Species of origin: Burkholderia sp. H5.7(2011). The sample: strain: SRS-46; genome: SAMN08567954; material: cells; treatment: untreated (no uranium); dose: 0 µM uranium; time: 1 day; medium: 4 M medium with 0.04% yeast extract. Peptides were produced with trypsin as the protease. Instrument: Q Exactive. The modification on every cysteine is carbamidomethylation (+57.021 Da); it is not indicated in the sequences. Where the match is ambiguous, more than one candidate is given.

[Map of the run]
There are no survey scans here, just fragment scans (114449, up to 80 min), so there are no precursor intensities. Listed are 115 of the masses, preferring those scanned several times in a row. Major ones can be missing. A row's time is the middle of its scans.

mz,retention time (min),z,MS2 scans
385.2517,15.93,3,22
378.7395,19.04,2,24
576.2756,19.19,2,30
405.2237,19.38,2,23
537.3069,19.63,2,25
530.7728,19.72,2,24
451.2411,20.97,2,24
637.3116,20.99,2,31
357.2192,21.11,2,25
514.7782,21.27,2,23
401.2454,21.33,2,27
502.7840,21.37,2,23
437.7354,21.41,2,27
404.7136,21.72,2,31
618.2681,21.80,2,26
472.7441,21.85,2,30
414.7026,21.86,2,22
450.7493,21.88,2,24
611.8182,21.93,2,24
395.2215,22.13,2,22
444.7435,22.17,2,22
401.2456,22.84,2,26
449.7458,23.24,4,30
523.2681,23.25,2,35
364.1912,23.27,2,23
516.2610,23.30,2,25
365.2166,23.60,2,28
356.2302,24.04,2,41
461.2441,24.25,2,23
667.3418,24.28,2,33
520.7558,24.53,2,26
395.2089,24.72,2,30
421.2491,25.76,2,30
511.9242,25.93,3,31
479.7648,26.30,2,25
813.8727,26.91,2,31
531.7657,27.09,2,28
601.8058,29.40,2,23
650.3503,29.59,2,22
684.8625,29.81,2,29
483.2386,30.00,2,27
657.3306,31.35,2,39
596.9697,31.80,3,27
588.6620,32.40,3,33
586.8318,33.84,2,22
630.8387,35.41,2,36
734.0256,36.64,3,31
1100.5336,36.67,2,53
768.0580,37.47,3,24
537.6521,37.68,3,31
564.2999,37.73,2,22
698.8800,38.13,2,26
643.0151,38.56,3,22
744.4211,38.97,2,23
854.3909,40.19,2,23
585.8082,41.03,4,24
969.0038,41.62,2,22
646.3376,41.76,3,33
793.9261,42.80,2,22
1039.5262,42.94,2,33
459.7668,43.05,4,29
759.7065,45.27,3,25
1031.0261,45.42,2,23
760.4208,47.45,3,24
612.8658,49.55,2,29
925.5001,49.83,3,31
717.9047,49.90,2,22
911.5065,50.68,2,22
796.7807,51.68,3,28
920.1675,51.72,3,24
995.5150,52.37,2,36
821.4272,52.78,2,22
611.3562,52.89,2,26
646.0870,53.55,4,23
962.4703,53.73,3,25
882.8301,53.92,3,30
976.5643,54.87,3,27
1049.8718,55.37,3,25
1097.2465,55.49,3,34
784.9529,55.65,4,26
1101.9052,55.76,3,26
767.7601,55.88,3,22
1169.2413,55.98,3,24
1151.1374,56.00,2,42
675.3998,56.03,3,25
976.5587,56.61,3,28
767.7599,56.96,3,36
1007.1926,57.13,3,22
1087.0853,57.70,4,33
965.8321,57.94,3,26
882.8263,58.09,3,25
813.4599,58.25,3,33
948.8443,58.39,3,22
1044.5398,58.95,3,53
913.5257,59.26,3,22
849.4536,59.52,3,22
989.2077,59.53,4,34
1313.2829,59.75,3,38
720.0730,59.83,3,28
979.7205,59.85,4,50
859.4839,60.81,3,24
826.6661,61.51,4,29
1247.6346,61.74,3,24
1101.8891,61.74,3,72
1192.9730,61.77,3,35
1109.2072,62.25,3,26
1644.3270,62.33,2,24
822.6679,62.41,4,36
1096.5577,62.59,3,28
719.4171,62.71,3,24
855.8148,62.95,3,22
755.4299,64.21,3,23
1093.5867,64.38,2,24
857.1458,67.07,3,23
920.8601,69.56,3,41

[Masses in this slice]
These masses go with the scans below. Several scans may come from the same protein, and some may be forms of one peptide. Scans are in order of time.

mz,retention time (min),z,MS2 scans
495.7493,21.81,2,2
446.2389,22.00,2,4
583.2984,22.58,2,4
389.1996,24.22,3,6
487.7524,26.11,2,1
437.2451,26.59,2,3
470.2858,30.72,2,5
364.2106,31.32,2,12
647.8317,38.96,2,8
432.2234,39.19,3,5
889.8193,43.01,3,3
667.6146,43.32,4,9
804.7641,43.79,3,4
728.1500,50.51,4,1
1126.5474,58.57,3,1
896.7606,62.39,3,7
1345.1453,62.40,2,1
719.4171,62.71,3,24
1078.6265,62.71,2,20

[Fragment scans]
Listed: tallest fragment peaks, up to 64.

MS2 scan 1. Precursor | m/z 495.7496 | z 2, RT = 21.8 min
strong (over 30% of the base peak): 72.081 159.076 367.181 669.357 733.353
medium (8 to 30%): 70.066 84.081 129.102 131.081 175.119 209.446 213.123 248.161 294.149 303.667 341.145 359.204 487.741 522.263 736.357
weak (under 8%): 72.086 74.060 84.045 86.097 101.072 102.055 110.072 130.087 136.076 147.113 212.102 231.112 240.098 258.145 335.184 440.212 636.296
Possible peptides: {"SAVPNEVM[Oxidation]K": "99%"}
Ions assigned:
- y1, 147.113
- y2, 294.149
- y4, 522.263
- y5, 636.296
- y6, 733.353
- y6²⁺, 367.181
- b2, 159.076
- b3, 258.145
- y1-H2O, 129.102
- y1-NH3, 130.087
- y6-CH4SO, 669.357
- y6-CH4SO²⁺, 335.184
- a2, 131.081
- int PN, 212.102
- int PNE, 341.145
- int VPNE, 440.212
- immonium P, 70.066
- immonium V, 72.081
- immonium E-H2O, 84.045
- immonium K-NH3, 84.081
- immonium E, 102.055

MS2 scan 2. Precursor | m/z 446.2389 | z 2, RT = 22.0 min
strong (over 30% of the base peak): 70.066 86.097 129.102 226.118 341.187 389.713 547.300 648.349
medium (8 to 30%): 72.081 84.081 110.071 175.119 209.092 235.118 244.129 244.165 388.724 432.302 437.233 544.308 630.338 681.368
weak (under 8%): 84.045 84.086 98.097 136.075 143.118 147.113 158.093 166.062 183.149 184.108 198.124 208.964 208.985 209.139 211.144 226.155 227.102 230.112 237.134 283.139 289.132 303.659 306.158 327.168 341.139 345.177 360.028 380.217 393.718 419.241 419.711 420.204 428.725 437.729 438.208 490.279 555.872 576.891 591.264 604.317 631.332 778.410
Possible peptides: {"DKTGALMR": "99%"}
Ions assigned:
- y1, 175.119
- y2, 306.158
- y3, 419.241
- y4, 490.279
- y5, 547.300
- y6, 648.349
- y7²⁺, 388.724
- b2, 244.129
- b3, 345.177
- y1-NH3, 158.093
- y2-NH3, 289.132
- y6-H2O, 630.338
- y7-NH3²⁺, 380.217
- b2-H2O, 226.118
- b2-NH3, 227.102
- b3-H2O, 327.168
- precursor-H2O²⁺, 437.233
- precursor-NH3²⁺, 437.729
- int TGA, 230.112
- immonium K-NH3, 84.081
- immonium L/I, 86.097

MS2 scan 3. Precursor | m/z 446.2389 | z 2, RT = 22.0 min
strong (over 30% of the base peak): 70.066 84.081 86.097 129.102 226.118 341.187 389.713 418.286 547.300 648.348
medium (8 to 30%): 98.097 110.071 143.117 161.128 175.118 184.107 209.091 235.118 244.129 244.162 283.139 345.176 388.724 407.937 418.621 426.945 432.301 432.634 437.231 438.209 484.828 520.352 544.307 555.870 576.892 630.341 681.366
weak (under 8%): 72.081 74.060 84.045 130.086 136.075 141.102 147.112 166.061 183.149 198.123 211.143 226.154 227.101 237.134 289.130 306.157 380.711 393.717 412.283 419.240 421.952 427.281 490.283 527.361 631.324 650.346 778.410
The same precursor as scan 2 and at about the same time. Shared peaks include scan 2's b3, y1, y2, y3, y4, y5, y6 and y7²⁺.
Possible peptides: {"DKTGALMR": "99%"}
Ions assigned:
- y1, 175.118
- y2, 306.157
- y3, 419.240
- y4, 490.283
- y5, 547.300
- y6, 648.348
- y7²⁺, 388.724
- b2, 244.129
- b3, 345.176
- y2-NH3, 289.130
- y6-H2O, 630.341
- y6-NH3, 631.324
- b2-H2O, 226.118
- b2-NH3, 227.101
- precursor-H2O²⁺, 437.231
- immonium T, 74.060
- immonium K-NH3, 84.081
- immonium L/I, 86.097

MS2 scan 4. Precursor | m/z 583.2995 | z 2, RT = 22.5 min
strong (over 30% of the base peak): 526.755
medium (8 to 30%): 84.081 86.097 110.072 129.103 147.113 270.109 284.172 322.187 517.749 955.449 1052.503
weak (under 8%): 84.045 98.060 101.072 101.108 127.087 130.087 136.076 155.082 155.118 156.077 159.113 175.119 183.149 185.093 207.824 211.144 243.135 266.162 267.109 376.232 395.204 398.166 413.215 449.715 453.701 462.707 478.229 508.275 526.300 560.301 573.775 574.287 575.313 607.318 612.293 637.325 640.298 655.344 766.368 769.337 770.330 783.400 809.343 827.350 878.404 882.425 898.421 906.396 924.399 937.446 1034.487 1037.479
Possible peptides: {"IPGDQEIEHK": "99%"}
Ions assigned:
- y1, 147.113
- y2, 284.172
- y3, 413.215
- y4, 526.300
- y5, 655.344
- y6, 783.400
- y7, 898.421
- y7²⁺, 449.715
- y8, 955.449
- y8²⁺, 478.229
- y9, 1052.503
- y9²⁺, 526.755
- b2, 211.144
- b6, 640.298
- b8, 882.425
- y1-H2O, 129.103
- y1-NH3, 130.087
- y2-H2O, 266.162
- y3-H2O, 395.204
- y5-H2O, 637.325
- y6-NH3, 766.368
- y8-H2O, 937.446
- y9-H2O, 1034.487
- y9-H2O²⁺, 517.749
- a2, 183.149
- precursor-H2O²⁺, 574.287
- int PG-CO, 127.087
- int PG, 155.082
- int EI, 243.135
- int EH, 267.109
- int PGD, 270.109
- int PGDQ, 398.166
- immonium E-H2O, 84.045
- immonium K-NH3, 84.081
- immonium L/I, 86.097
- immonium Q, 101.072
- immonium K, 101.108
- immonium H, 110.072

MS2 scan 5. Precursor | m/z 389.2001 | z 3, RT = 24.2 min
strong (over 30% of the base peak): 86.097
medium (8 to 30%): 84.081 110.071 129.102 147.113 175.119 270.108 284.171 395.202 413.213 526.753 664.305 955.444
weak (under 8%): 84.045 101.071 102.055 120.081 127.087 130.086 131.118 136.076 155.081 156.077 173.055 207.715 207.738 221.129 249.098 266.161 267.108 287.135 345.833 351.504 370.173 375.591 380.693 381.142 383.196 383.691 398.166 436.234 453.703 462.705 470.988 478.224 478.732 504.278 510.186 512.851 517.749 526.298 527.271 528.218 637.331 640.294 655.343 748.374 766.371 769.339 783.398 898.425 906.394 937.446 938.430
Same neutral mass as scan 4, at another charge, but 2 min later. Shared peaks include scan 4's y3, y4, y5, y6, y7, y8, y8²⁺ and y9²⁺.
Possible peptides: {"IPGDQEIEHK": "99%"}
Ions assigned:
- y1, 147.113
- y2, 284.171
- y3, 413.213
- y4, 526.298
- y5, 655.343
- y6, 783.398
- y7, 898.425
- y8, 955.444
- y8²⁺, 478.224
- y9²⁺, 526.753
- y9³⁺, 351.504
- b4, 383.196
- b6, 640.294
- y1-H2O, 129.102
- y1-NH3, 130.086
- y2-H2O, 266.161
- y3-H2O, 395.202
- y5-H2O, 637.331
- y6-NH3, 766.371
- y6-NH3²⁺, 383.691
- y9-H2O²⁺, 517.749
- int PG-CO, 127.087
- int PG, 155.081
- int GD, 173.055
- int EH-H2O, 249.098
- int EH, 267.108
- int PGD, 270.108
- int PGDQ, 398.166
- immonium E-H2O, 84.045
- immonium K-NH3, 84.081
- immonium L/I, 86.097
- immonium Q, 101.071
- immonium E, 102.055
- immonium H, 110.071

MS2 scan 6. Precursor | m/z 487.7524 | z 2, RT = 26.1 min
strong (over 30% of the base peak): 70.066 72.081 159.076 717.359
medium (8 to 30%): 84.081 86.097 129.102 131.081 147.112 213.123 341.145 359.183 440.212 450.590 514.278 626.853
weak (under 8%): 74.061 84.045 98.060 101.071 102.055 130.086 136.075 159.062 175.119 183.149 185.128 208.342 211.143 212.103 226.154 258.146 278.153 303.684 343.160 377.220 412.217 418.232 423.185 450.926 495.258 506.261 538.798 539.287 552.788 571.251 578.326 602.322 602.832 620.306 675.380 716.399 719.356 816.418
Against scan 1, the neutral mass is about 15.99 Da lighter. The peaks in common include scan 1's b2, b3 and y1. Moved by the same mass, divided by the ion's charge: scan 1's y2 to 278.153, y4 to 506.261, y5 to 620.306, y6 to 717.359, y6²⁺ to 359.183.
Possible peptides: {"SAVPNEVMK": "99%"}
Ions assigned:
- y1, 147.112
- y2, 278.153
- y3, 377.220
- y4, 506.261
- y5, 620.306
- y6, 717.359
- y6²⁺, 359.183
- b2, 159.076
- b3, 258.146
- y1-H2O, 129.102
- y1-NH3, 130.086
- a2, 131.081
- int PN, 212.103
- int PNE, 341.145
- int NEV, 343.160
- int VPNE, 440.212
- int PNEVM, 571.251
- immonium P, 70.066
- immonium V, 72.081
- immonium E-H2O, 84.045
- immonium K-NH3, 84.081
- immonium E, 102.055

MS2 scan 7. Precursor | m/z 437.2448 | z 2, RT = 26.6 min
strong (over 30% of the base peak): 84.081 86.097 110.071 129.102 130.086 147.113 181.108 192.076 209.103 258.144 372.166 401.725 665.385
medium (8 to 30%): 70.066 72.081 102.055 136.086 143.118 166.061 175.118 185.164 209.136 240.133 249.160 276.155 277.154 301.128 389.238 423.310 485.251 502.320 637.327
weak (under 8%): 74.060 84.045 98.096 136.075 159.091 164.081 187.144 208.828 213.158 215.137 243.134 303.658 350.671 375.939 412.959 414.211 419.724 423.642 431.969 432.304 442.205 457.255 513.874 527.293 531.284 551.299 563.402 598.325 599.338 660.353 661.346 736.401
Possible peptides: {"AHYLIEK": "99%"}
Ions assigned:
- y1, 147.113
- y2, 276.155
- y3, 389.238
- y4, 502.320
- y5, 665.385
- y6²⁺, 401.725
- b2, 209.103
- b3, 372.166
- b4, 485.251
- y1-H2O, 129.102
- y1-NH3, 130.086
- y2-H2O, 258.144
- a2, 181.108
- a4, 457.255
- int IE-CO, 215.137
- int IE, 243.134
- int YL-CO, 249.160
- int YL, 277.154
- int HY, 301.128
- int HYL, 414.211
- int HYLI, 527.293
- immonium E-H2O, 84.045
- immonium K-NH3, 84.081
- immonium L/I, 86.097
- immonium E, 102.055
- immonium H, 110.071
- immonium Y, 136.075

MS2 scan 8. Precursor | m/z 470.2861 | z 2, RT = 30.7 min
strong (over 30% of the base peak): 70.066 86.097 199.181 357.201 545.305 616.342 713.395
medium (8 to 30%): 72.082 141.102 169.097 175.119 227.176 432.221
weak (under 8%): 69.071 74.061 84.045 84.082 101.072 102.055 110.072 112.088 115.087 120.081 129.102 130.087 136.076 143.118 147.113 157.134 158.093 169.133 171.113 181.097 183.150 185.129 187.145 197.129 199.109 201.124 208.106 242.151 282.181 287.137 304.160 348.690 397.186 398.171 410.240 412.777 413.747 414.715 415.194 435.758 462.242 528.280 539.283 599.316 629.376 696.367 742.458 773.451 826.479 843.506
Possible peptides: {"ILPALQER": "99%"}
Ions assigned:
- y1, 175.119
- y2, 304.160
- y3, 432.221
- y4, 545.305
- y5, 616.342
- y6, 713.395
- y6²⁺, 357.201
- y7, 826.479
- y7²⁺, 413.747
- b2, 227.176
- y1-NH3, 158.093
- y2-NH3, 287.137
- y3-NH3, 415.194
- y4-NH3, 528.280
- y5-NH3, 599.316
- y6-NH3, 696.367
- y6-NH3²⁺, 348.690
- a2, 199.181
- int PA-CO, 141.102
- int AL-CO, 157.134
- int PA, 169.097
- int AL, 185.129
- int LQ, 242.151
- int LPA, 282.181
- int PALQ, 410.240
- int PALQE, 539.283
- immonium P, 70.066
- immonium E-H2O, 84.045
- immonium L/I, 86.097
- immonium Q, 101.072
- immonium E, 102.055
- immonium R-NH3, 112.088

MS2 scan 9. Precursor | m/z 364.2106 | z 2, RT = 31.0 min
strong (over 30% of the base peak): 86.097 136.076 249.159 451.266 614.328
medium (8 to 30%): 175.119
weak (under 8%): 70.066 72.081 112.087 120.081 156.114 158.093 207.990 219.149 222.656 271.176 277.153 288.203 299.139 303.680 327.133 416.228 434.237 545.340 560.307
Possible peptides: unassigned

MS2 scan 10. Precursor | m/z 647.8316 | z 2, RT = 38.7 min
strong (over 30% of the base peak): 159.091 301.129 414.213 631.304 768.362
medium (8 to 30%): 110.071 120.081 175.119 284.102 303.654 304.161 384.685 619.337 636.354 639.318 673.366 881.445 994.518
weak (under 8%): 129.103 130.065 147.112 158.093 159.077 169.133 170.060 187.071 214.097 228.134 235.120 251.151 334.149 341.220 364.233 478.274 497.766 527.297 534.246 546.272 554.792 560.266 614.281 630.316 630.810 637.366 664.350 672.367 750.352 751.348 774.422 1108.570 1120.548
Possible peptides: {"WNLLHPTEER": "99%"}
Ions assigned:
- y1, 175.119
- y2, 304.161
- y4, 534.246
- y5, 631.304
- y6, 768.362
- y6²⁺, 384.685
- y7, 881.445
- y8, 994.518
- y8²⁺, 497.766
- y9, 1108.570
- y9²⁺, 554.792
- b2, 301.129
- b3, 414.213
- b4, 527.297
- b5, 664.350
- b9, 1120.548
- y1-NH3, 158.093
- y5-NH3, 614.281
- y6-H2O, 750.352
- y9-NH3²⁺, 546.272
- b2-NH3, 284.102
- precursor-NH3²⁺, 639.318
- int NL, 228.134
- int HP, 235.120
- int LH, 251.151
- int NLL, 341.220
- int LLH, 364.233
- int NLLH, 478.274
- immonium H, 110.071
- immonium W, 159.091

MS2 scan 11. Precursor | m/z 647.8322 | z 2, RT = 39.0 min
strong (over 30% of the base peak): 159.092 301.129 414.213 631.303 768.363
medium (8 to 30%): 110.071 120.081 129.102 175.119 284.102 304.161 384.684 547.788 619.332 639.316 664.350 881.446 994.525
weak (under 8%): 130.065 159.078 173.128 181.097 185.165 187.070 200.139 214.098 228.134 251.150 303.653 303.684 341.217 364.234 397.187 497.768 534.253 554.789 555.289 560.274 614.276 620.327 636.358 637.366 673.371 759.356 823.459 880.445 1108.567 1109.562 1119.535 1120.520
The same precursor as scan 10 and at about the same time. Recurring here: that scan's y5, y6, y6²⁺, y7, y8, y8²⁺, y9 and y9²⁺.
Possible peptides: {"WNLLHPTEER": "99%"}
Ions assigned:
- y1, 175.119
- y2, 304.161
- y4, 534.253
- y5, 631.303
- y6, 768.363
- y6²⁺, 384.684
- y7, 881.446
- y8, 994.525
- y8²⁺, 497.768
- y9, 1108.567
- y9²⁺, 554.789
- b2, 301.129
- b3, 414.213
- b5, 664.350
- y5-NH3, 614.276
- b2-NH3, 284.102
- b3-NH3, 397.187
- a5, 636.358
- precursor-NH3²⁺, 639.316
- int NL-CO, 200.139
- int NL, 228.134
- int LH, 251.150
- int NLL, 341.217
- int LLH, 364.234
- immonium H, 110.071
- immonium W, 159.092
- y9²⁺ isotope, 555.289
- y9 isotope, 1109.562

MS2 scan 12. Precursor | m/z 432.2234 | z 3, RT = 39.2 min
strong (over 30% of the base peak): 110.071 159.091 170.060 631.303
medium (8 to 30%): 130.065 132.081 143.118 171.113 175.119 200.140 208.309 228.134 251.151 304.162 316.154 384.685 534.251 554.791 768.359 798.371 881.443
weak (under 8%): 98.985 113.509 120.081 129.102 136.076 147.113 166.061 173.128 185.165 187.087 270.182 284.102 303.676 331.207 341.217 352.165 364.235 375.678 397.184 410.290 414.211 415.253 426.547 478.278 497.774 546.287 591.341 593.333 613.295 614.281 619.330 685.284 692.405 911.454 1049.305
Same neutral mass as scan 10, in a different charge state and at about the same time. Recurring here: scan 10's y2, y4, y5, y6, y6²⁺, y7, y8²⁺ and y9²⁺.
Possible peptides: {"WNLLHPTEER": "99%"}
Ions assigned:
- y1, 175.119
- y2, 304.162
- y4, 534.251
- y5, 631.303
- y5²⁺, 316.154
- y6, 768.359
- y6²⁺, 384.685
- y7, 881.443
- y8²⁺, 497.774
- y9²⁺, 554.791
- b3, 414.211
- y5-H2O, 613.295
- y5-NH3, 614.281
- y6-H2O²⁺, 375.678
- y9-NH3²⁺, 546.287
- b2-NH3, 284.102
- b3-NH3, 397.184
- precursor-NH3³⁺, 426.547
- int NL-CO, 200.140
- int NL, 228.134
- int LH, 251.151
- int NLL, 341.217
- int LLH, 364.235
- int NLLH, 478.278
- immonium H, 110.071
- immonium W, 159.091

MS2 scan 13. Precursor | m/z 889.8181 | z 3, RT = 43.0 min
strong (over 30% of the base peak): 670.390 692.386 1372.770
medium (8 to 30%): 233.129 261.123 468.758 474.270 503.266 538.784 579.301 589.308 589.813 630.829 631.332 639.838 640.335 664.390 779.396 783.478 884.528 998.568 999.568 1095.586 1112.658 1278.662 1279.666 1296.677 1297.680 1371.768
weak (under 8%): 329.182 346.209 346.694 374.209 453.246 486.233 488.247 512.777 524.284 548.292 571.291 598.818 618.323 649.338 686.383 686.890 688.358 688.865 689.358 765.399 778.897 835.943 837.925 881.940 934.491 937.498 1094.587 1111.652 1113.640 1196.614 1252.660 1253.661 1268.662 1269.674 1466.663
Possible peptides: {"VRGEHLPFSATTPYINTIPVGAQAK": "99%"}
Ions assigned:
- y3, 346.209
- y5, 474.270
- y7, 670.390
- y8, 783.478
- y9, 884.528
- y10, 998.568
- y11, 1111.652
- y13, 1371.768
- y13²⁺, 686.383
- b5, 579.301
- b6, 692.386
- b6²⁺, 346.694
- b8²⁺, 468.758
- b10, 1094.587
- b12, 1296.677
- b14²⁺, 778.897
- y3-NH3, 329.182
- b9-H2O²⁺, 503.266
- b10-H2O²⁺, 538.784
- b11-H2O²⁺, 589.308
- b11-NH3²⁺, 589.813
- b12-H2O, 1278.662
- b12-NH3, 1279.666
- b12-H2O²⁺, 639.838
- b12-NH3²⁺, 640.335
- b13-H2O²⁺, 688.358
- b13-NH3²⁺, 688.865
- b24-NH3²⁺, 1252.660
- a6, 664.390
- int PY-CO, 233.129
- int PY, 261.123
- int PYI, 374.209
- int PVGAQ, 453.246
- int PVGAQA, 524.284
- y13²⁺ isotope, 686.890
- y10 isotope, 999.568
- b10 isotope, 1095.586
- y11 isotope, 1112.658
- b12 isotope, 1297.680

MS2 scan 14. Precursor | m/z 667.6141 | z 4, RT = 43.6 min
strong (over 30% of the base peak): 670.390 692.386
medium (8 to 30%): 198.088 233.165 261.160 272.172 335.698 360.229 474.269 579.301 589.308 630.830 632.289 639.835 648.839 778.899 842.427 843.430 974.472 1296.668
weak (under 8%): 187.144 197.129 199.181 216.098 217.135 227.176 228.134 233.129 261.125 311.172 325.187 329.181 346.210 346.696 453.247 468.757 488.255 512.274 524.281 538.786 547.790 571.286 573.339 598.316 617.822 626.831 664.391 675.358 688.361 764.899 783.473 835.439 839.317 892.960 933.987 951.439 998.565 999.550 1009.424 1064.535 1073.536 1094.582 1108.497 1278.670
Same neutral mass as scan 13, in a different charge state. Recurring here: scan 13's b10, b12, b14²⁺, y3, y5, y7, y8 and y10.
Possible peptides: {"VRGEHLPFSATTPYINTIPVGAQAK": "99%"}
Ions assigned:
- y3, 346.210
- y5, 474.269
- y6, 573.339
- y7, 670.390
- y7²⁺, 335.698
- y8, 783.473
- y10, 998.565
- b5, 579.301
- b6, 692.386
- b6²⁺, 346.696
- b8²⁺, 468.757
- b9²⁺, 512.274
- b10, 1094.582
- b10²⁺, 547.790
- b11²⁺, 598.316
- b12, 1296.668
- b12²⁺, 648.839
- b14²⁺, 778.899
- b15²⁺, 835.439
- y3-NH3, 329.181
- b6-NH3, 675.358
- b10-H2O²⁺, 538.786
- b11-H2O²⁺, 589.308
- b12-H2O, 1278.670
- b12-H2O²⁺, 639.835
- b13-H2O²⁺, 688.361
- b17-H2O²⁺, 933.987
- a6, 664.391
- int PV, 197.129
- int NT-H2O, 198.088
- int NT, 216.098
- int IN, 228.134
- int PY-CO, 233.129
- int PY, 261.125
- int PVGA, 325.187
- int PVGAQ, 453.247
- int PYIN, 488.255
- int PVGAQA, 524.281

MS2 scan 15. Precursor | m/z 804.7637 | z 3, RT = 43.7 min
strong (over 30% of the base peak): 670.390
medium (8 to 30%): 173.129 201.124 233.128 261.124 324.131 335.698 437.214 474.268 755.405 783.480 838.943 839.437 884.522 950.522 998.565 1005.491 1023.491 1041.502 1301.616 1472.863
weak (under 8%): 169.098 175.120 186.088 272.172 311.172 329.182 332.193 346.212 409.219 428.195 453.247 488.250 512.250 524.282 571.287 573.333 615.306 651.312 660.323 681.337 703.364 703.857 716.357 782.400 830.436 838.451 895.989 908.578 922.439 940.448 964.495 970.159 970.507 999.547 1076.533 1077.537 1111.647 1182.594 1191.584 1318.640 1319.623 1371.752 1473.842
Relative to scan 14, the neutral mass is about 255.16 Da lighter. Shared peaks include that scan's y3, y5, y6, y7, y7²⁺, y8 and y10. Shifted by that mass, divided by the ion's charge: scan 14's b12 to 1041.502 (b10 here), b14²⁺ to 651.312 (b12²⁺ here).
Possible peptides: {"GEHLPFSATTPYINTIPVGAQAK": "99%"}
Ions assigned:
- y3, 346.212
- y5, 474.268
- y6, 573.333
- y7, 670.390
- y7²⁺, 335.698
- y8, 783.480
- y9, 884.522
- y10, 998.565
- y11, 1111.647
- b3, 324.131
- b4, 437.214
- b6, 681.337
- b9, 940.448
- b10, 1041.502
- b12, 1301.616
- b12²⁺, 651.312
- y2-NH3, 201.124
- y3-NH3, 329.182
- b9-H2O, 922.439
- b10-H2O, 1023.491
- b10-H2O²⁺, 512.250
- a4, 409.219
- int PY-CO, 233.128
- int PY, 261.124
- int PVGAQ, 453.247
- int PYIN, 488.250
- int PVGAQA, 524.282

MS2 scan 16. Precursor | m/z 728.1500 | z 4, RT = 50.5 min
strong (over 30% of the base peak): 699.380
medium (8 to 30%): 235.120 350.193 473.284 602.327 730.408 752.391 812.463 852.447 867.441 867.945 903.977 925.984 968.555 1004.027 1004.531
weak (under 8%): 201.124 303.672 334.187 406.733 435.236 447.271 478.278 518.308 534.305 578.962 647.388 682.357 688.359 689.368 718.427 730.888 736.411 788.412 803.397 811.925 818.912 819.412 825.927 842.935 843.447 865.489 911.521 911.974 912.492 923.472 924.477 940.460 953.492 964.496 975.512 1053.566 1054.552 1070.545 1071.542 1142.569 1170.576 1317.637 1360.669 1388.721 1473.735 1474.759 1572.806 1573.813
Possible peptides: none found

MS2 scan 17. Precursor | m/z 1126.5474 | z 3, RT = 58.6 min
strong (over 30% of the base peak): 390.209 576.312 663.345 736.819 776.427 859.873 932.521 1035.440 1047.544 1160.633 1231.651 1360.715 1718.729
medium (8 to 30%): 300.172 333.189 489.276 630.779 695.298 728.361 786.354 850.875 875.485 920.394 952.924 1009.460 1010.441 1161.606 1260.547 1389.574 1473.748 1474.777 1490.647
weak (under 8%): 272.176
Possible peptides: {"YVAAERDDDPQETVEWLEALDGVISSVGTGR": "99%"}
Ions assigned:
- y3, 333.189
- y4, 390.209
- y5, 489.276
- y6, 576.312
- y7, 663.345
- y8, 776.427
- y9, 875.485
- y10, 932.521
- y11, 1047.544
- y12, 1160.633
- y13, 1231.651
- y14, 1360.715
- b8, 920.394
- b9, 1035.440
- b11, 1260.547
- b11²⁺, 630.779
- b12, 1389.574
- b12²⁺, 695.298
- b13, 1490.647
- b15, 1718.729
- b15²⁺, 859.873
- b16²⁺, 952.924
- b17²⁺, 1009.460
- b13-H2O²⁺, 736.819
- b14-H2O²⁺, 786.354
- b15-H2O²⁺, 850.875
- int WL-CO, 272.176
- int WL, 300.172

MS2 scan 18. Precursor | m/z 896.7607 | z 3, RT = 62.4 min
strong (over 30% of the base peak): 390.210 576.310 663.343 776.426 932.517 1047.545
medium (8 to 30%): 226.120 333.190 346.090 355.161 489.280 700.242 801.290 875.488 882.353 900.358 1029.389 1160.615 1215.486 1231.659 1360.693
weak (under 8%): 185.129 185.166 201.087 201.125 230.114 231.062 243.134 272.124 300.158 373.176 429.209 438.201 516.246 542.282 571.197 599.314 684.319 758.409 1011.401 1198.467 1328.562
Relative to scan 17, this peptide measures about 689.36 Da lighter. The peaks in common include scan 17's y7, y8, y9, y10, y11, y12, y13 and y14. Moved by the same mass: that scan's b9 to 346.090 (b3 here), b11 to 571.197 (b5 here), b13 to 801.290 (b7 here), b15 to 1029.389 (b9 here).
Possible peptides: {"DDDPQETVEWLEALDGVISSVGTGR": "99%"}
Ions assigned:
- y3, 333.190
- y4, 390.210
- y5, 489.280
- y6, 576.310
- y7, 663.343
- y8, 776.426
- y9, 875.488
- y10, 932.517
- y11, 1047.545
- y12, 1160.615
- y13, 1231.659
- y14, 1360.693
- b2, 231.062
- b3, 346.090
- b5, 571.197
- b6, 700.242
- b7, 801.290
- b8, 900.358
- b9, 1029.389
- b10, 1215.486
- b11, 1328.562
- y4-NH3, 373.176
- y8-H2O, 758.409
- b8-H2O, 882.353
- b9-H2O, 1011.401
- b10-NH3, 1198.467
- int AL, 185.129
- int EA, 201.087
- int TV, 201.125
- int PQ, 226.120
- int LE, 243.134
- int DGV, 272.124
- int ALD, 300.158
- int PQE, 355.161
- int TVEW, 516.246
- int PQETVE, 684.319

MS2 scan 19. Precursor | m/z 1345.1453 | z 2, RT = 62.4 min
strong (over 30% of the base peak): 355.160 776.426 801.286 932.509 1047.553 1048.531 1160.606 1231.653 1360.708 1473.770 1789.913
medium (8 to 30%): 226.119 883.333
Possible peptides: {"DDDPQETVEWLEALDGVISSVGTGR picked at isotope +1": "90%"}
Ions assigned:
- y8, 776.426
- y10, 932.509
- y11, 1047.553
- y12, 1160.606
- y13, 1231.653
- y14, 1360.708
- y15, 1473.770
- b7, 801.286
- b8-NH3, 883.333
- int PQ, 226.119
- int PQE, 355.160

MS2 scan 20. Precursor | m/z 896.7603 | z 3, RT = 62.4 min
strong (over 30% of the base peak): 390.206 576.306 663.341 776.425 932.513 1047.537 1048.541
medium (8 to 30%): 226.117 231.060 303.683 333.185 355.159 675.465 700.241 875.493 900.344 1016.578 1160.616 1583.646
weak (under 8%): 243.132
The same precursor as scan 18 and at about the same time. Shared peaks include that scan's y4, y6, y7, y8, y9, y10, y11 and y12.
Possible peptides: {"DDDPQETVEWLEALDGVISSVGTGR": "99%"}
Ions assigned:
- y3, 333.185
- y4, 390.206
- y6, 576.306
- y7, 663.341
- y8, 776.425
- y9, 875.493
- y10, 932.513
- y11, 1047.537
- y12, 1160.616
- b2, 231.060
- b6, 700.241
- b8, 900.344
- int PQ, 226.117
- int LE, 243.132
- int PQE, 355.159
- y11 isotope, 1048.541

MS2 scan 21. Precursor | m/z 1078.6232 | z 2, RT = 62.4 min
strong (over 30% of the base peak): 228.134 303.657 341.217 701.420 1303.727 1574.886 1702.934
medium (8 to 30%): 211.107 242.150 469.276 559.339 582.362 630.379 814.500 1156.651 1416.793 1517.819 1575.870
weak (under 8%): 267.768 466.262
Possible peptides: {"VQLLGAGTIFNEVIAAADLLK": "99%"}
Ions assigned:
- y5, 559.339
- y6, 630.379
- y7, 701.420
- y8, 814.500
- y11, 1156.651
- y12, 1303.727
- y13, 1416.793
- y15, 1574.886
- y17, 1702.934
- b2, 228.134
- b3, 341.217
- b6, 582.362
- b2-NH3, 211.107
- int QL, 242.150

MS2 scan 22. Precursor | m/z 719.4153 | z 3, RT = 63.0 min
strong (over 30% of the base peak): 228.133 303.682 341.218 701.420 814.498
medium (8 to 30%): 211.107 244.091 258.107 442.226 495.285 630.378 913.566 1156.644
The same neutral mass as scan 21, in a different charge state. Shared peaks include that scan's b2, b3, y6, y7, y8 and y11.
Possible peptides: {"VQLLGAGTIFNEVIAAADLLK": "90%"}
Ions assigned:
- y6, 630.378
- y7, 701.420
- y8, 814.498
- y9, 913.566
- y11, 1156.644
- b2, 228.133
- b3, 341.218
- b2-NH3, 211.107
- int NE, 244.091
- int AAD, 258.107

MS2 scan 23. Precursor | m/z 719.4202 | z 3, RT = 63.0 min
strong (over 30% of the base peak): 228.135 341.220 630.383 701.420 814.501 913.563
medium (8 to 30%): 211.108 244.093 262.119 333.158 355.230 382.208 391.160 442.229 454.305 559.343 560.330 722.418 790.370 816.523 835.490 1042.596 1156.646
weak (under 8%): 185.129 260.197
Same neutral mass as scan 21, in a different charge state. Shared peaks include scan 21's b2, b3, y5, y6, y7, y8 and y11.
Possible peptides: {"VQLLGAGTIFNEVIAAADLLK": "99%"}
Ions assigned:
- y2, 260.197
- y5, 559.343
- y6, 630.383
- y7, 701.420
- y8, 814.501
- y9, 913.563
- y10, 1042.596
- y11, 1156.646
- b2, 228.135
- b3, 341.220
- b4, 454.305
- b2-NH3, 211.108
- b8-H2O, 722.418
- b9-H2O, 835.490
- int IA, 185.129
- int NE, 244.093
- int FN, 262.119
- int FNE, 391.160

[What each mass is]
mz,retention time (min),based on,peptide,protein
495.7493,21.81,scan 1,SAVPNEVM[Oxidation]K,aceE
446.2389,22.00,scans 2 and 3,DKTGALMR,a variant or close relative of aceE
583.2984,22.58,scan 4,IPGDQEIEHK,aceE
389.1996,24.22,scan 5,IPGDQEIEHK,aceE
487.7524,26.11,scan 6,SAVPNEVMK,aceE
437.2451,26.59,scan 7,AHYLIEK,aceE
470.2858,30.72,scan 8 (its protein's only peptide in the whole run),ILPALQER,Pyridine nucleotide-disulfide oxidoreductase family protein (A0AA89CBH6) (rests on one peptide)
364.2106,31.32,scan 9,unknown,-
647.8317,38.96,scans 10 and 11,WNLLHPTEER,a variant or close relative of aceE
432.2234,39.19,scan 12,WNLLHPTEER,a variant or close relative of aceE
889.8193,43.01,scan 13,VRGEHLPFSATTPYINTIPVGAQAK,aceE
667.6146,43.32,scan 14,VRGEHLPFSATTPYINTIPVGAQAK,aceE
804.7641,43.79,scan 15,GEHLPFSATTPYINTIPVGAQAK,aceE
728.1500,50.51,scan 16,unknown,-
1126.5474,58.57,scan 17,YVAAERDDDPQETVEWLEALDGVISSVGTGR,aceE
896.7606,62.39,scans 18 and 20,DDDPQETVEWLEALDGVISSVGTGR,aceE
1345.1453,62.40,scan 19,DDDPQETVEWLEALDGVISSVGTGR picked at isotope +1,aceE
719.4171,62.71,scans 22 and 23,VQLLGAGTIFNEVIAAADLLK,a variant or close relative of aceE
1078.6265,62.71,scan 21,VQLLGAGTIFNEVIAAADLLK,a variant or close relative of aceE

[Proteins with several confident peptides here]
- Scans 1, 2, 3, 4, 5, 6, 7, 10, 11, 12, 13, 14, 15, 17, 18, 19, 20, 21, 22 and 23: 10 peptides of Pyruvate dehydrogenase E1 component (aceE, A0AB74DAP9, Burkholderia ubonensis) or of its close relatives.